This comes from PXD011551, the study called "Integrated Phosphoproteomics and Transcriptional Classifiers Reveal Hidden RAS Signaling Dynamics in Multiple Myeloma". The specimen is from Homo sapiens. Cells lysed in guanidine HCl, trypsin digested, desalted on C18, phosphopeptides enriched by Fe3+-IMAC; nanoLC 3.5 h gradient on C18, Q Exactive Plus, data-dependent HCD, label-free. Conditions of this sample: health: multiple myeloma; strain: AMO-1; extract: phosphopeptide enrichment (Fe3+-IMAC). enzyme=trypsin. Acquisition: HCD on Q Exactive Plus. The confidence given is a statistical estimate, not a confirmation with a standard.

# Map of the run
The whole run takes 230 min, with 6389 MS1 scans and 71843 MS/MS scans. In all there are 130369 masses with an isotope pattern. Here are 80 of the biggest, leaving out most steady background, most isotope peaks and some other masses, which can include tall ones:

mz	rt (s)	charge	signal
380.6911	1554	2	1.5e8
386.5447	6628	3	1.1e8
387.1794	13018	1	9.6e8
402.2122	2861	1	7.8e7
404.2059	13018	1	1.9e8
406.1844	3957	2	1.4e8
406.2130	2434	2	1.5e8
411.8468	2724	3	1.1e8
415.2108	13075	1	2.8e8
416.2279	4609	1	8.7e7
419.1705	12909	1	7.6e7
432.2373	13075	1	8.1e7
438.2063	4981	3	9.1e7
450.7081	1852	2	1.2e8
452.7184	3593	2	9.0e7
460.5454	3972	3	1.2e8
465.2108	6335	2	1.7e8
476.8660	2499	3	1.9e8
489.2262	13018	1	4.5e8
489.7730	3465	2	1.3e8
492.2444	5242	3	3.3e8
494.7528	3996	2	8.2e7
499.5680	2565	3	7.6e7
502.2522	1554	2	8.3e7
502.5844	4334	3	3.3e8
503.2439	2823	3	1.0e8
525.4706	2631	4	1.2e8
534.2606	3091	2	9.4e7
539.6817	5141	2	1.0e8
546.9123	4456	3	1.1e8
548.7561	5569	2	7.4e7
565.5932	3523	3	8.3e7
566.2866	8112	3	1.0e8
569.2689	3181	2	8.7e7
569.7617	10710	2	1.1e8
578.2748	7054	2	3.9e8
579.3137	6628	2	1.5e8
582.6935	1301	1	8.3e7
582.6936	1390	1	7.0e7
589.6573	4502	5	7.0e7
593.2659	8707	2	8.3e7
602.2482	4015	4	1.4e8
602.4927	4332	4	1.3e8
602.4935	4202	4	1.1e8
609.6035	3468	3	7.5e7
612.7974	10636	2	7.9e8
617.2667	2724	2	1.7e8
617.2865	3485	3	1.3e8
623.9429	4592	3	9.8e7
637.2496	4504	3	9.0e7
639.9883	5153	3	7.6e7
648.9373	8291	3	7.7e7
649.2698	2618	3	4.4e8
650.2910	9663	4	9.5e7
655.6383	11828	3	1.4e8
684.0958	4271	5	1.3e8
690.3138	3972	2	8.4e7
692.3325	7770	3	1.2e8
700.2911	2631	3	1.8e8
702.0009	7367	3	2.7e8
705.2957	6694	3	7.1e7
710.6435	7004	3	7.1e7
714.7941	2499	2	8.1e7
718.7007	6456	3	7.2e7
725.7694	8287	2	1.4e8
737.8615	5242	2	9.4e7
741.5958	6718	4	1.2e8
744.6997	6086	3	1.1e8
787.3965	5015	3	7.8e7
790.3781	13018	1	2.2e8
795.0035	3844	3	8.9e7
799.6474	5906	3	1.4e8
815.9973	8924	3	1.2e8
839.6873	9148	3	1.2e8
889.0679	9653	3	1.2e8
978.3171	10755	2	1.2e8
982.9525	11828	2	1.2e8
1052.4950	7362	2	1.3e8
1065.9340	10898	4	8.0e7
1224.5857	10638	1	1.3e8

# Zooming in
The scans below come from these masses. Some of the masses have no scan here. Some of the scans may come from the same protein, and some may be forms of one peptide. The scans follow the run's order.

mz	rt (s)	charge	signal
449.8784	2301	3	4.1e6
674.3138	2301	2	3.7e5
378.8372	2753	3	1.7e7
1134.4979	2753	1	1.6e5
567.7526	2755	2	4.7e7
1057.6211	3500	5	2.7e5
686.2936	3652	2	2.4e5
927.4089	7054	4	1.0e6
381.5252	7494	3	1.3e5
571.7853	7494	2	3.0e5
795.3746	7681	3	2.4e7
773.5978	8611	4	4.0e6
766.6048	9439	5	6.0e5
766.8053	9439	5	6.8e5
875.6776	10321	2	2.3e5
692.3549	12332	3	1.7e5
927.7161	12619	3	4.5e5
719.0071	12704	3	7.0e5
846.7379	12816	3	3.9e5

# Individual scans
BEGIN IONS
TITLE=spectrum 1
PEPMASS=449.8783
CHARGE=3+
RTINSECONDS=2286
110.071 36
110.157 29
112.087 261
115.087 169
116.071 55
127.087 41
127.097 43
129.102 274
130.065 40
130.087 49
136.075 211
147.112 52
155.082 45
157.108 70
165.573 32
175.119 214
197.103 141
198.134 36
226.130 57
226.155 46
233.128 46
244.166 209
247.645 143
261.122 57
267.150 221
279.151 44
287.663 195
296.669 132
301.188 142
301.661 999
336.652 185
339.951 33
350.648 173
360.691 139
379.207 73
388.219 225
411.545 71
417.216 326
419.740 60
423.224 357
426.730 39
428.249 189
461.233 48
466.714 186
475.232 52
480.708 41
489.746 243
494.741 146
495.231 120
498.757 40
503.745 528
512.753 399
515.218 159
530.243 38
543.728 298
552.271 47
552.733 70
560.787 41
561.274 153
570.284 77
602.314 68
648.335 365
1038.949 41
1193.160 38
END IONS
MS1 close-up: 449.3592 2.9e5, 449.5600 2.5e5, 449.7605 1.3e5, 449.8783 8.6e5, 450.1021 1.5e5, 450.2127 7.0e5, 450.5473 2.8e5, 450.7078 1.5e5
Peak assignments: 301.661 is b5-98^2, 503.745 is b9-98^2, 648.335 is y6, 417.216 is parent-98^3, 543.728 is b9-18^2, 129.102 is y1-18, 112.087 is Imm-R-17, 388.219 is y4, 267.150 is b4^2, 136.075 is Imm-Y, 244.166 is y2, 350.648 is b5^2, 515.218 is b8-18^2, 301.188 is y3, 197.103 is b2-17, 552.733 is b9^2, 602.314 is b5-98, 261.122 is internal-PY, 147.112 is y1, 475.232 is b8-98^2, 130.087 is y1-17, 552.271 is b10-98^2, 233.128 is internal-PY-28, 226.155 is y2-18, 155.082 is internal-GP, 480.708 is b7^2, 127.087 is internal-GP-28
Ranking:
  GRYRS[Phospho]PYSGPK (prob. 99%)
From: RNA-binding protein 39 (RBM39, Q14498)

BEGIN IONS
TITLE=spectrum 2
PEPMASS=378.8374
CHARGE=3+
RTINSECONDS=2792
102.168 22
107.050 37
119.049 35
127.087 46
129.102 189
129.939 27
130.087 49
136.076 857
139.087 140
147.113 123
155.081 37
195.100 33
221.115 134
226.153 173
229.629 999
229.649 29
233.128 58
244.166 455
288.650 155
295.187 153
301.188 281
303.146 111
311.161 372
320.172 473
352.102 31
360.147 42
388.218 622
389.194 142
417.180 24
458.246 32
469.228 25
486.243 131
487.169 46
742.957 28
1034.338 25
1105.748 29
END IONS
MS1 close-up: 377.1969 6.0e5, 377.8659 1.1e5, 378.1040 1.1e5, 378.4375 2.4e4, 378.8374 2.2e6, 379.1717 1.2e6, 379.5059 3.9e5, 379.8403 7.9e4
Against scan 1, this peptide measures about 213.12 Da lighter. Recurring here: that scan's y1, y2, y3 and y4.
Peak assignments: 136.076 is Imm-Y, 388.218 is y4, 320.172 is b2, 244.166 is y2, 301.188 is y3, 129.102 is y1-18, 226.153 is y2-18, 389.194 is b3-98, 486.243 is b4-98, 147.113 is y1, 303.146 is b2-17, 130.087 is y1-17, 487.169 is b3, 127.087 is internal-GP-28, 155.081 is internal-GP, 195.100 is b3-98^2
Ranking:
  YRS[Phospho]PYSGPK (prob. 99%)
From: RNA-binding protein 39 (RBM39, Q14498)

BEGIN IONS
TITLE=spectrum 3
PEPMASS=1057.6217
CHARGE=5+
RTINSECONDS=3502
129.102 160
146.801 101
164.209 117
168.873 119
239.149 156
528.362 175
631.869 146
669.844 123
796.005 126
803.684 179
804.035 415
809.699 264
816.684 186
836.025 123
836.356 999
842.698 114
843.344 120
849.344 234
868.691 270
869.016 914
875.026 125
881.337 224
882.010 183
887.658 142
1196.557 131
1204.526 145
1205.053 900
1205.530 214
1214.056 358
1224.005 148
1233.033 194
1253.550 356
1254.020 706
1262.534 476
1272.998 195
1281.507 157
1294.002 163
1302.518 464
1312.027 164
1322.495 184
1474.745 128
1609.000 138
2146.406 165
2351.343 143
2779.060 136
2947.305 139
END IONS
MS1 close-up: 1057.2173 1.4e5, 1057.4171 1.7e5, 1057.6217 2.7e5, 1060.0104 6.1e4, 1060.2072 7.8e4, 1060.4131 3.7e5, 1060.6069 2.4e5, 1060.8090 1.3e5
Peak assignments: -
Ranking: no confident match

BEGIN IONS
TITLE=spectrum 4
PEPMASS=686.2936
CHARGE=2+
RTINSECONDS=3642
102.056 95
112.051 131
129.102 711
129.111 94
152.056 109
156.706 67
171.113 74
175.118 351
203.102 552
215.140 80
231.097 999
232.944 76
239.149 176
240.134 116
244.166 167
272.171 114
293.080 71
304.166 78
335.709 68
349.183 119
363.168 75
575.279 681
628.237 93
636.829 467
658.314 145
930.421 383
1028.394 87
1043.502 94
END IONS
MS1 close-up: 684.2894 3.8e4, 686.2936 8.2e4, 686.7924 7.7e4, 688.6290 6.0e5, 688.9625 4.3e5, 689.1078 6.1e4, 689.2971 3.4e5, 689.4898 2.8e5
Peak assignments: 231.097 is b2, 575.279 is y5, 203.102 is a2, 930.421 is y9-98, 175.118 is y1, 658.314 is y6-98, 349.183 is y3, 102.056 is Imm-E, 1043.502 is y10-98, 1028.394 is y9, 171.113 is internal-LG
Ranking:
  TELGSQT[Phospho]PESSR (prob. 95%)
  TELGS[Phospho]QTPESSR (prob. 5%)
From: KAT8 regulatory NSL complex subunit 2 (KANSL2, Q9H9L4)

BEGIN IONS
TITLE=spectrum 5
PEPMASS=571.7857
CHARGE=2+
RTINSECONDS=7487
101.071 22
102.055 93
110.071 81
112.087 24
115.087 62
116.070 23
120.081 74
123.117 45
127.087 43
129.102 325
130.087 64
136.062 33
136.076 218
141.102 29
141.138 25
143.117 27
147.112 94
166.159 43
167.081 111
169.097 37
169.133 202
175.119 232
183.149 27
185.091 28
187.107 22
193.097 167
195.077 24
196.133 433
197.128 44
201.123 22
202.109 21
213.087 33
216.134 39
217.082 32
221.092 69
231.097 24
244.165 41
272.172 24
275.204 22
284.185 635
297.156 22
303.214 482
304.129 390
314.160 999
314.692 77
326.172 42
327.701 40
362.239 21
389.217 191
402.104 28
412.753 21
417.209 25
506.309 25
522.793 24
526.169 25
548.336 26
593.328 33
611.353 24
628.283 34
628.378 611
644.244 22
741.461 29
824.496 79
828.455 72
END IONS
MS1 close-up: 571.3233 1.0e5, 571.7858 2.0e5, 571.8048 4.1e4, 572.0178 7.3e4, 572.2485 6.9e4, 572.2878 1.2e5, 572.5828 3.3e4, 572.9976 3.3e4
Peak assignments: 628.378 is y5, 303.214 is y2, 304.129 is b3-98, 175.119 is y1, 136.076 is Imm-Y, 193.097 is a2, 824.496 is y7-98, 314.692 is y5^2, 221.092 is b2, 326.172 is internal-PLD, 741.461 is y6, 402.104 is b3, 417.209 is b4-98, 611.353 is y5-17, 112.087 is Imm-R-17, 522.793 is parent-98^2, 412.753 is y7-98^2
Ranking:
  GYT[Phospho]IPLDKR (prob. 98%)
From: SNW domain-containing protein 1 (SNW1, Q13573)

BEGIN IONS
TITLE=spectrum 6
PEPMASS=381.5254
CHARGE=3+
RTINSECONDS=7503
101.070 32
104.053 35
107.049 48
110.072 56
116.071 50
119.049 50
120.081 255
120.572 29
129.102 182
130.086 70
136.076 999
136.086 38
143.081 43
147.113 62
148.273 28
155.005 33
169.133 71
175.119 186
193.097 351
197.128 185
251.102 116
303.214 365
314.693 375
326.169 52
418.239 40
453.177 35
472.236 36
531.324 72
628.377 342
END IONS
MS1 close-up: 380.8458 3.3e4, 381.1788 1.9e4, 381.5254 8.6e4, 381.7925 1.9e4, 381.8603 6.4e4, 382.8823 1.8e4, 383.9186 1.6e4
The same neutral mass as scan 5, at another charge and at about the same time. Shared peaks include that scan's y1, y2, y5 and y5^2.
Peak assignments: 136.076 is Imm-Y, 314.693 is y5^2, 303.214 is y2, 193.097 is a2, 628.377 is y5, 175.119 is y1, 531.324 is y4, 326.169 is internal-PLD, 418.239 is y3
Ranking:
  GYT[Phospho]IPLDKR (prob. 70%)
  GY[Phospho]TIPLDKR (prob. 30%)
From: SNW domain-containing protein 1 (SNW1, Q13573)

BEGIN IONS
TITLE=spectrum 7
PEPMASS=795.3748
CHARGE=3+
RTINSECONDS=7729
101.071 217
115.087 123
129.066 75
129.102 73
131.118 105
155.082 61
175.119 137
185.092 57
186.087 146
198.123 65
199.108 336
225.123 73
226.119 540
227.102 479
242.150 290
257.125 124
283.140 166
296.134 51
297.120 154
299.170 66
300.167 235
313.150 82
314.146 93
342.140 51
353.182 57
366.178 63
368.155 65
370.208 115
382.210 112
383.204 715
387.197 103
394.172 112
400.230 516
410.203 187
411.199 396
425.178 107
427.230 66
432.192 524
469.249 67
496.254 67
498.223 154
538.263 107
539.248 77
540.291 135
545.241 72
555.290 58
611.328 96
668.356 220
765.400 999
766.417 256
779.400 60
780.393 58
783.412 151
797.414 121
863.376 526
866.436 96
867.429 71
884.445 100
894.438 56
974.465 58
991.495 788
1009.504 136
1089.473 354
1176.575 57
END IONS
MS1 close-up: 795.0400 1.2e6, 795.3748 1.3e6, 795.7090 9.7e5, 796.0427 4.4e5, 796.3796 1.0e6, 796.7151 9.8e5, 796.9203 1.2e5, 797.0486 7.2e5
Peak assignments: 226.119 is b2, 101.071 is a1, 283.140 is b3, 175.119 is y1, 538.263 is y4, 198.123 is a2, 779.400 is b15^2, 780.393 is b8-17
Ranking:
  QPGRSLASVARMSTDEC[Carbamidomethyl]SEFR (prob. 70%)
From: Isoform long of Serine protease inhibitor Kazal-type 5 (SPINK5, Q9NQ38-3), if the peptide is right

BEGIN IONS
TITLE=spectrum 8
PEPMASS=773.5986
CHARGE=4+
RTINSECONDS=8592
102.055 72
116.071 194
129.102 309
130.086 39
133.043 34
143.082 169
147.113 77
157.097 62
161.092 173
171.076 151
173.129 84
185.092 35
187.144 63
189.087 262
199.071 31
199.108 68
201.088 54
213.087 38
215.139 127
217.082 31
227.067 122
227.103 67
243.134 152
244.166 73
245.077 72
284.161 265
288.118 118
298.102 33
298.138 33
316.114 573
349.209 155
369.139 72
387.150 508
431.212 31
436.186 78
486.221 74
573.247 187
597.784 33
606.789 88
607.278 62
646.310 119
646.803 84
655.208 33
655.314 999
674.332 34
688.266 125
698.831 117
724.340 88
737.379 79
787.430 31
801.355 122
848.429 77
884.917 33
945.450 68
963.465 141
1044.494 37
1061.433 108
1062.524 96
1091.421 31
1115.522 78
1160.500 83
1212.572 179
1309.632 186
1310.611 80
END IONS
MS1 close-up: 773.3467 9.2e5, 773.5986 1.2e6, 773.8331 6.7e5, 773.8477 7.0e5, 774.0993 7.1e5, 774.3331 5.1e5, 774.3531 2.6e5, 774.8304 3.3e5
Peak assignments: -
Ranking: none found

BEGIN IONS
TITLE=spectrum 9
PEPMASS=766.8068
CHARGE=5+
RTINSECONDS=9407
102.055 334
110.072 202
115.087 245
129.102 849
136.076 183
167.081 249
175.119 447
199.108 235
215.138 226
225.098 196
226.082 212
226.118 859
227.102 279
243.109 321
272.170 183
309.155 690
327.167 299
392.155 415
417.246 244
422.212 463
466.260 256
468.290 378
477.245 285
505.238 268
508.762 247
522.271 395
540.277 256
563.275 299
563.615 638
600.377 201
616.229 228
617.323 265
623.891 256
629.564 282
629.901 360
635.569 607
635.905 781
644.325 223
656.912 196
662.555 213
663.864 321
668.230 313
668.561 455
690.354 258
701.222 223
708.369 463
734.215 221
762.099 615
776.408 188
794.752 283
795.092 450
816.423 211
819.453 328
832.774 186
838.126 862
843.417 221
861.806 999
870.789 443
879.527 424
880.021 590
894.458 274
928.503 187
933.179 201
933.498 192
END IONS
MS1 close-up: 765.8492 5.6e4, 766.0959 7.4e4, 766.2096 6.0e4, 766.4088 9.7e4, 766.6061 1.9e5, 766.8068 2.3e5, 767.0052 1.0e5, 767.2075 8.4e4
Peak assignments: 309.155 is internal-PQT-18, 880.021 is y16-98^2 13C, 708.369 is b7, 795.092 is y21^3 13C, 175.119 is y1, 870.789 is y24^3, 879.527 is y16-98^2, 392.155 is internal-T[Phospho]LP, 522.271 is b5-18, 102.055 is Imm-E, 243.109 is b2, 327.167 is internal-PQT, 794.752 is y21^3, 894.458 is y25^3, 690.354 is b7-18, 540.277 is b5, 226.082 is b2-17, 110.072 is Imm-H, 600.377 is y10^2, 656.912 is y11^2, 225.098 is b2-18, 928.503 is y16^2, 832.774 is y22^3, 272.170 is y2
Ranking:
  QNPSLPAPQTLAGGNPETAQPHAGT[Phospho]LPRPRPVPKPR via the M+2 peak (prob. 40%)
  QNPSLPAPQT[Phospho]LAGGNPETAQPHAGTLPRPRPVPKPR via the M+2 peak (prob. 25%)
  QNPS[Phospho]LPAPQTLAGGNPETAQPHAGTLPRPRPVPKPR via the M+2 peak (prob. 15%)
  QNPSLPAPQTLAGGNPET[Phospho]AQPHAGTLPRPRPVPKPR via the M+2 peak (prob. 5%)
From: Rho GTPase-activating protein 17 (ARHGAP17, Q68EM7)

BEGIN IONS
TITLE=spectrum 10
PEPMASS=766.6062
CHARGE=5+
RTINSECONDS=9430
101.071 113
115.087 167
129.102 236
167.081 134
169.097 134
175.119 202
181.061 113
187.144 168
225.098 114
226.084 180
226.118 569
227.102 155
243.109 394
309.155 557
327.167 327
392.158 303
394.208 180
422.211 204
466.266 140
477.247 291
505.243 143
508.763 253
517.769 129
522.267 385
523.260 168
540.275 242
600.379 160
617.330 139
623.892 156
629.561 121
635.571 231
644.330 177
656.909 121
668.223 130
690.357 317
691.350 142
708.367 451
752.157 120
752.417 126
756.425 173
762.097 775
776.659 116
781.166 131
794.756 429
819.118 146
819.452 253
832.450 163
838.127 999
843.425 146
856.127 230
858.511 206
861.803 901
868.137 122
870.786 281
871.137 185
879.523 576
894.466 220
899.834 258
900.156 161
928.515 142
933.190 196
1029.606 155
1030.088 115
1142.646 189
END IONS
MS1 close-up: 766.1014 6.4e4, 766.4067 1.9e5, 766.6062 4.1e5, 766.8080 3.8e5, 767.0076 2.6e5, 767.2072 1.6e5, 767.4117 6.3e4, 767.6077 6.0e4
Peak assignments: 879.523 is y16-98^2, 309.155 is internal-PQT-18, 708.367 is b7, 794.756 is y21^3, 243.109 is b2, 522.267 is b5-18, 327.167 is internal-PQT, 690.357 is b7-18, 392.158 is internal-T[Phospho]LP, 870.786 is y24^3, 540.275 is b5, 894.466 is y25^3, 175.119 is y1, 1142.646 is y21-98^2, 226.084 is b2-17, 394.208 is internal-PAPQ, 600.379 is y10^2, 1029.606 is y19-98^2, 928.515 is y16^2, 466.266 is internal-PSLPA, 225.098 is b2-18, 101.071 is a1
Ranking:
  QNPSLPAPQTLAGGNPETAQPHAGT[Phospho]LPRPRPVPKPR via the M+1 peak (prob. 85%)
From: Rho GTPase-activating protein 17 (ARHGAP17, Q68EM7)

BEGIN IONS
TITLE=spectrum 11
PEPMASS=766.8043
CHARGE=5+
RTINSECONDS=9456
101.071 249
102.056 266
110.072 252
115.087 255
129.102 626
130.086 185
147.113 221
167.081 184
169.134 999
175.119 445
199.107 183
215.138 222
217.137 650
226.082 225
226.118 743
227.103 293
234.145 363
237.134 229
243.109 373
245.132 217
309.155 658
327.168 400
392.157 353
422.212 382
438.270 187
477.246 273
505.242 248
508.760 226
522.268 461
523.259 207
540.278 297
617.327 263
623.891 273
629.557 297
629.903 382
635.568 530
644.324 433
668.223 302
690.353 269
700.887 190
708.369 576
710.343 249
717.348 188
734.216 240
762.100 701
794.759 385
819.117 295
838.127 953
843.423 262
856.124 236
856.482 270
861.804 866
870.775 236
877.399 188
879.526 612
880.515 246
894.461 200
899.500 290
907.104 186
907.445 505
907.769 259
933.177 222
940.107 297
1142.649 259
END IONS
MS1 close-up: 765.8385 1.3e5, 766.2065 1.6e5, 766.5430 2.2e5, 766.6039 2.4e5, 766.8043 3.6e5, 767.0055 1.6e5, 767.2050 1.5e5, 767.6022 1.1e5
Peak assignments: 309.155 is internal-PQT-18, 879.526 is y16-98^2, 708.369 is b7, 522.268 is b5-18, 175.119 is y1, 327.168 is internal-PQT, 794.759 is y21^3, 243.109 is b2, 392.157 is internal-T[Phospho]LP, 540.278 is b5, 690.353 is b7-18, 102.056 is Imm-E, 1142.649 is y21-98^2, 110.072 is Imm-H, 101.071 is a1, 226.082 is b2-17, 894.461 is y25^3
Ranking:
  QNPSLPAPQTLAGGNPETAQPHAGT[Phospho]LPRPRPVPKPR via the M+2 peak (prob. 40%)
  QNPSLPAPQTLAGGNPET[Phospho]AQPHAGTLPRPRPVPKPR via the M+2 peak (prob. 10%)
  QNPSLPAPQT[Phospho]LAGGNPETAQPHAGTLPRPRPVPKPR via the M+2 peak (prob. 5%)
From: Rho GTPase-activating protein 17 (ARHGAP17, Q68EM7), if the peptide is right

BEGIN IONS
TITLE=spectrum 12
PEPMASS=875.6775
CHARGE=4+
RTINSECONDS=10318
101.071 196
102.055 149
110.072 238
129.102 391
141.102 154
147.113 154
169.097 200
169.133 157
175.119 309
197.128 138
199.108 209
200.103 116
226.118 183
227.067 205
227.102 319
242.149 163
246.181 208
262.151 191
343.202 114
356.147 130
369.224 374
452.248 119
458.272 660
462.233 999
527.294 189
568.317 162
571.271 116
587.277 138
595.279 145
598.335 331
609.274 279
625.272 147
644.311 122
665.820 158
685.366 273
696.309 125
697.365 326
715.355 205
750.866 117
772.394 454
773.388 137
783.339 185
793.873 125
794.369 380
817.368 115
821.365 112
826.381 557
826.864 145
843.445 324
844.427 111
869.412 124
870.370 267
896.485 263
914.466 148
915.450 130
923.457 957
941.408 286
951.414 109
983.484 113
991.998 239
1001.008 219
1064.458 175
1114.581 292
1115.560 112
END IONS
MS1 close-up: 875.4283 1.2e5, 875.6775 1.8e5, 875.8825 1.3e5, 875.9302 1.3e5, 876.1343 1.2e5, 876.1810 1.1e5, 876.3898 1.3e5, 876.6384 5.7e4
Peak assignments: 458.272 is y4, 772.394 is y8-98, 598.335 is y6-98, 175.119 is y1, 1114.581 is b11, 941.408 is y9, 685.366 is y7-98, 870.370 is y8, 991.998 is b21-18^2, 1001.008 is b21^2, 101.071 is Imm-Q, 262.151 is y2, 527.294 is y5-98, 783.339 is y7, 226.118 is internal-PAG, 914.466 is y10-98, 625.272 is y5, 696.309 is y6, 644.311 is y14-98^2, 571.271 is internal-PVTASD
Ranking:
  INKTSPVTASDPAGPSYAAATLQASSAASSAS[Phospho]PVSR via the M+1 peak (prob. 60%)
  IN[Deamidated]KTSPVTASDPAGPSYAAATLQASSAASSAS[Phospho]PVSR (prob. 30%)
From: DNA repair protein XRCC1 (XRCC1, P18887)

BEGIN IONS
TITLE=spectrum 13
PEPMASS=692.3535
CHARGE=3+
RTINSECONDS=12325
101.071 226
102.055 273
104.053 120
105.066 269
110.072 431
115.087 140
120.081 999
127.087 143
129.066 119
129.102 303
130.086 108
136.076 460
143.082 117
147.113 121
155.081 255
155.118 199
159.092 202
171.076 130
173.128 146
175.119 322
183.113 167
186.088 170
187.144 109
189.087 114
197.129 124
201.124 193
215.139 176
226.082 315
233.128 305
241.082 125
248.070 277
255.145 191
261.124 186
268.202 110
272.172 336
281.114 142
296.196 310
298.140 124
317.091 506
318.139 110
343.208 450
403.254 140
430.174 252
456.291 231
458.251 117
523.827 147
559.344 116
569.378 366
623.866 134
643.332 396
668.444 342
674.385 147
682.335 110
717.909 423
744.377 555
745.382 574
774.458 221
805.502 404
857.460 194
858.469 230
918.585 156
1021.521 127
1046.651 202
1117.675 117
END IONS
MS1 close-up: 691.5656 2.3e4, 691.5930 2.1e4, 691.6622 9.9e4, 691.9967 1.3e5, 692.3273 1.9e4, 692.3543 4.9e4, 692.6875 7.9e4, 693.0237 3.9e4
Peak assignments: 317.091 is b3-98, 343.208 is y3, 110.072 is Imm-H, 717.909 is y14^2, 805.502 is y7, 569.378 is y5, 668.444 is y6, 175.119 is y1, 248.070 is b2, 102.055 is Imm-E, 430.174 is b4-98, 456.291 is y4, 1046.651 is y10, 918.585 is y8, 523.827 is y10^2, 674.385 is y13^2, 403.254 is y7^2, 623.866 is y12^2, 1117.675 is y11, 559.344 is y11^2
Ranking:
  SC[Carbamidomethyl]S[Phospho]LLSTEAGALHVLLPAR (prob. 90%)
  S[Phospho]C[Carbamidomethyl]SLLSTEAGALHVLLPAR (prob. 10%)
From: Tyrosine-protein kinase JAK3 (JAK3, P52333)

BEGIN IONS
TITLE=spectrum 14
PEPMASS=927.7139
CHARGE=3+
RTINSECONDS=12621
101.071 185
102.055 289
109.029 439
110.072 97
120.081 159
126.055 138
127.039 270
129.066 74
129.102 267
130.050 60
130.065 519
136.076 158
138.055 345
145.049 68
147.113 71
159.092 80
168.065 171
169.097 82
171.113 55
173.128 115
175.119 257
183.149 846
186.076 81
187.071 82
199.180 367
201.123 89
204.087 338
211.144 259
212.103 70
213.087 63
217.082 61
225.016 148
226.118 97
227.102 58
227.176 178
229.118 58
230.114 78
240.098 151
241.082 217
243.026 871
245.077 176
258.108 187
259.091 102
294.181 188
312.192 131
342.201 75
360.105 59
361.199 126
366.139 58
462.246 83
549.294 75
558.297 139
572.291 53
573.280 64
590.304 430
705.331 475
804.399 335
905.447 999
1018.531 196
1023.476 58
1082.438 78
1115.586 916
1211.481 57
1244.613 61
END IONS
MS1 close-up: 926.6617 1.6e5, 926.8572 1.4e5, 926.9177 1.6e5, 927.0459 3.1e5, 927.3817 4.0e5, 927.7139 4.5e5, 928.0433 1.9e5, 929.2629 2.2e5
Peak assignments: 905.447 is y7, 1115.586 is y9, 705.331 is y5, 590.304 is y4, 199.180 is a2, 804.399 is y6, 102.055 is Imm-E, 175.119 is y1, 1018.531 is y8, 294.181 is internal-PIT-18, 101.071 is Imm-Q, 227.176 is b2, 558.297 is y9^2, 312.192 is internal-PIT, 361.199 is y2, 462.246 is y3, 159.092 is Imm-W, 549.294 is y9-18^2, 342.201 is b3, 573.280 is y4-17, 360.105 is internal-DED, 572.291 is y4-18
Ranking:
  ILDEDS[Phospho]WS[Phospho]DGEQEPITVDQTWR via the M+2 peak (prob. 98%)
From: KAT8 regulatory NSL complex subunit 2 (KANSL2, Q9H9L4)

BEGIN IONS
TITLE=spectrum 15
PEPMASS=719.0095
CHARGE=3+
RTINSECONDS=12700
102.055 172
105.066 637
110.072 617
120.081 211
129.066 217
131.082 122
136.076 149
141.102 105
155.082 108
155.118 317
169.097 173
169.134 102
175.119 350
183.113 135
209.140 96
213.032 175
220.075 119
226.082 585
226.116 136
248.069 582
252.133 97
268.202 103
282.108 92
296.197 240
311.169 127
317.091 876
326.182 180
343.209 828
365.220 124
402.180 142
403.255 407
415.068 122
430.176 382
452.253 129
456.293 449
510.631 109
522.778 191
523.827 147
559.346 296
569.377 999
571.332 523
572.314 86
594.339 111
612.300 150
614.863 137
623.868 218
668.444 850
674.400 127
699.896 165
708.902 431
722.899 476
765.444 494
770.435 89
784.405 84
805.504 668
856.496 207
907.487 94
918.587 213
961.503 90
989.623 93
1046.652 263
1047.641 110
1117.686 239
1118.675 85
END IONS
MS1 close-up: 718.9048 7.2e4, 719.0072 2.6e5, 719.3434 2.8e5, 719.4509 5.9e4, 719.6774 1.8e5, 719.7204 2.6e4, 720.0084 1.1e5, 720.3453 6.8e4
Against scan 13, the neutral mass is about 79.97 Da heavier. Shared peaks include scan 13's y7, y7^2, y8, y10, y10^2, y11, y11^2 and y12^2.
Peak assignments: 569.377 is y5, 317.091 is b3-98, 668.444 is y6, 343.209 is y3, 805.504 is y7, 110.072 is Imm-H, 248.069 is b2, 765.444 is y15-98^2, 456.293 is y4, 708.902 is y14-98^2, 403.255 is y7^2, 430.176 is b4-98, 175.119 is y1, 559.346 is y11^2, 1046.652 is y10, 1117.686 is y11, 623.868 is y12^2, 129.066 is internal-AG, 918.587 is y8, 326.182 is y3-17, 169.097 is internal-PA, 102.055 is Imm-E, 523.827 is y10^2, 614.863 is y12-18^2, 415.068 is b3, 220.075 is a2, 141.102 is internal-PA-28, 989.623 is y9
Ranking:
  SC[Carbamidomethyl]S[Phospho]LLS[Phospho]TEAGALHVLLPAR (prob. 85%)
  S[Phospho]C[Carbamidomethyl]SLLS[Phospho]TEAGALHVLLPAR (prob. 5%)
From: Tyrosine-protein kinase JAK3 (JAK3, P52333)

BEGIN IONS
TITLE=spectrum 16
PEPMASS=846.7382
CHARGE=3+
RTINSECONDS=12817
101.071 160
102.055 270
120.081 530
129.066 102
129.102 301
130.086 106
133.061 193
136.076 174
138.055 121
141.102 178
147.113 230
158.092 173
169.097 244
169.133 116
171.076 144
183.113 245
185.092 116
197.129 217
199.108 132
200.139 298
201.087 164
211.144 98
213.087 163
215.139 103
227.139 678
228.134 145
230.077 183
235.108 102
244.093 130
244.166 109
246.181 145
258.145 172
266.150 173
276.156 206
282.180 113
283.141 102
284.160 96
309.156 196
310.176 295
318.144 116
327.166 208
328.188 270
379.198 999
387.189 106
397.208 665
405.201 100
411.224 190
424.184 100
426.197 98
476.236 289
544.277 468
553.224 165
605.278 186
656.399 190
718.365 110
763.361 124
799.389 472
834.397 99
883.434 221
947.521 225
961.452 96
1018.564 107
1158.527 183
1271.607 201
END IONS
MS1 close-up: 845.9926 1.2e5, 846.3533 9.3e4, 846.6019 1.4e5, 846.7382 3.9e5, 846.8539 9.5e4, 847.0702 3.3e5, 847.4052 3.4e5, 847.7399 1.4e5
Peak assignments: 227.139 is b2, 397.208 is b4-18, 120.081 is Imm-F, 799.389 is y14-98^2, 544.277 is b5-18, 129.102 is y1-18, 310.176 is b3-18, 476.236 is y4, 102.055 is Imm-E, 328.188 is b3, 169.097 is internal-PA, 147.113 is y1, 883.434 is y16-98^2, 197.129 is internal-LT-18, 327.166 is internal-PTQ, 276.156 is y2, 1271.607 is y11-98, 309.156 is internal-PTQ-18, 605.278 is y5, 1158.527 is y10-98, 141.102 is internal-PA-28, 266.150 is internal-PAP, 258.145 is y2-18, 201.087 is internal-EA, 101.071 is Imm-Q, 199.108 is internal-PT, 244.093 is internal-QD, 282.180 is internal-LPA, 718.365 is y6, 130.086 is y1-17, 387.189 is y3-18, 215.139 is internal-LT, 235.108 is internal-SF, 405.201 is y3, 211.144 is internal-LP, 961.452 is y8
Ranking:
  [Acetyl]-ALTSFLPAPTQLS[Phospho]QDQLEAEEK (prob. 98%)
From: SNW domain-containing protein 1 (SNW1, Q13573)

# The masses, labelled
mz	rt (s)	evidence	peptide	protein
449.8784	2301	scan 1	GRYRS[Phospho]PYSGPK	RBM39
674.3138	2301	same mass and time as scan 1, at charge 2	GRYRS[Phospho]PYSGPK	RBM39
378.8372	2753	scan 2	YRS[Phospho]PYSGPK	RBM39
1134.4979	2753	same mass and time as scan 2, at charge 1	YRS[Phospho]PYSGPK	RBM39
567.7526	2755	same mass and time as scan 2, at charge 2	YRS[Phospho]PYSGPK	RBM39
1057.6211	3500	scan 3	unlabelled	-
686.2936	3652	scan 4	TELGSQT[Phospho]PESSR (site uncertain)	KANSL2
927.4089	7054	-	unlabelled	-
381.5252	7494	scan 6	GYT[Phospho]IPLDKR (site uncertain)	SNW1
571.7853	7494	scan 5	GYT[Phospho]IPLDKR	SNW1
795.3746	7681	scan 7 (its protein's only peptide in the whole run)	QPGRSLASVARMSTDEC[Carbamidomethyl]SEFR (uncertain)	SPINK5, if the peptide is right (rests on one peptide)
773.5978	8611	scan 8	unlabelled	-
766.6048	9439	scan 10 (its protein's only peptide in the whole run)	QNPSLPAPQTLAGGNPETAQPHAGT[Phospho]LPRPRPVPKPR via the M+1 peak	ARHGAP17 (rests on one peptide)
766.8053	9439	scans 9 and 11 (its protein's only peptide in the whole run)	QNPSLPAPQTLAGGNPETAQPHAGT[Phospho]LPRPRPVPKPR via the M+2 peak (only a guess)	ARHGAP17, if the peptide is right (rests on one peptide)
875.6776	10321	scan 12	INKTSPVTASDPAGPSYAAATLQASSAASSAS[Phospho]PVSR via the M+1 peak (uncertain)	XRCC1
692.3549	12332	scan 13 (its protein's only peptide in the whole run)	SC[Carbamidomethyl]S[Phospho]LLSTEAGALHVLLPAR (site uncertain)	JAK3 (rests on one peptide)
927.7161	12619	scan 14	ILDEDS[Phospho]WS[Phospho]DGEQEPITVDQTWR via the M+2 peak	KANSL2
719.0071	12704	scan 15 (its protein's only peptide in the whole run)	SC[Carbamidomethyl]S[Phospho]LLS[Phospho]TEAGALHVLLPAR (site uncertain)	JAK3 (rests on one peptide)
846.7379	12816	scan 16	[Acetyl]-ALTSFLPAPTQLS[Phospho]QDQLEAEEK	SNW1

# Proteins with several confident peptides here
- Scans 1 and 2: 2 peptides of RNA-binding protein 39 (RBM39, Q14498). These scans cover residues 93-103 of its 530 residues.
- Scans 4 and 14: 2 peptides of KAT8 regulatory NSL complex subunit 2 (KANSL2, Q9H9L4). These scans cover residues 125-136 and 142-163 of its 492 residues.
- Scans 5, 6 and 16: 2 peptides of SNW domain-containing protein 1 (SNW1, Q13573). These scans cover residues 2-23 and 259-267 of its 536 residues.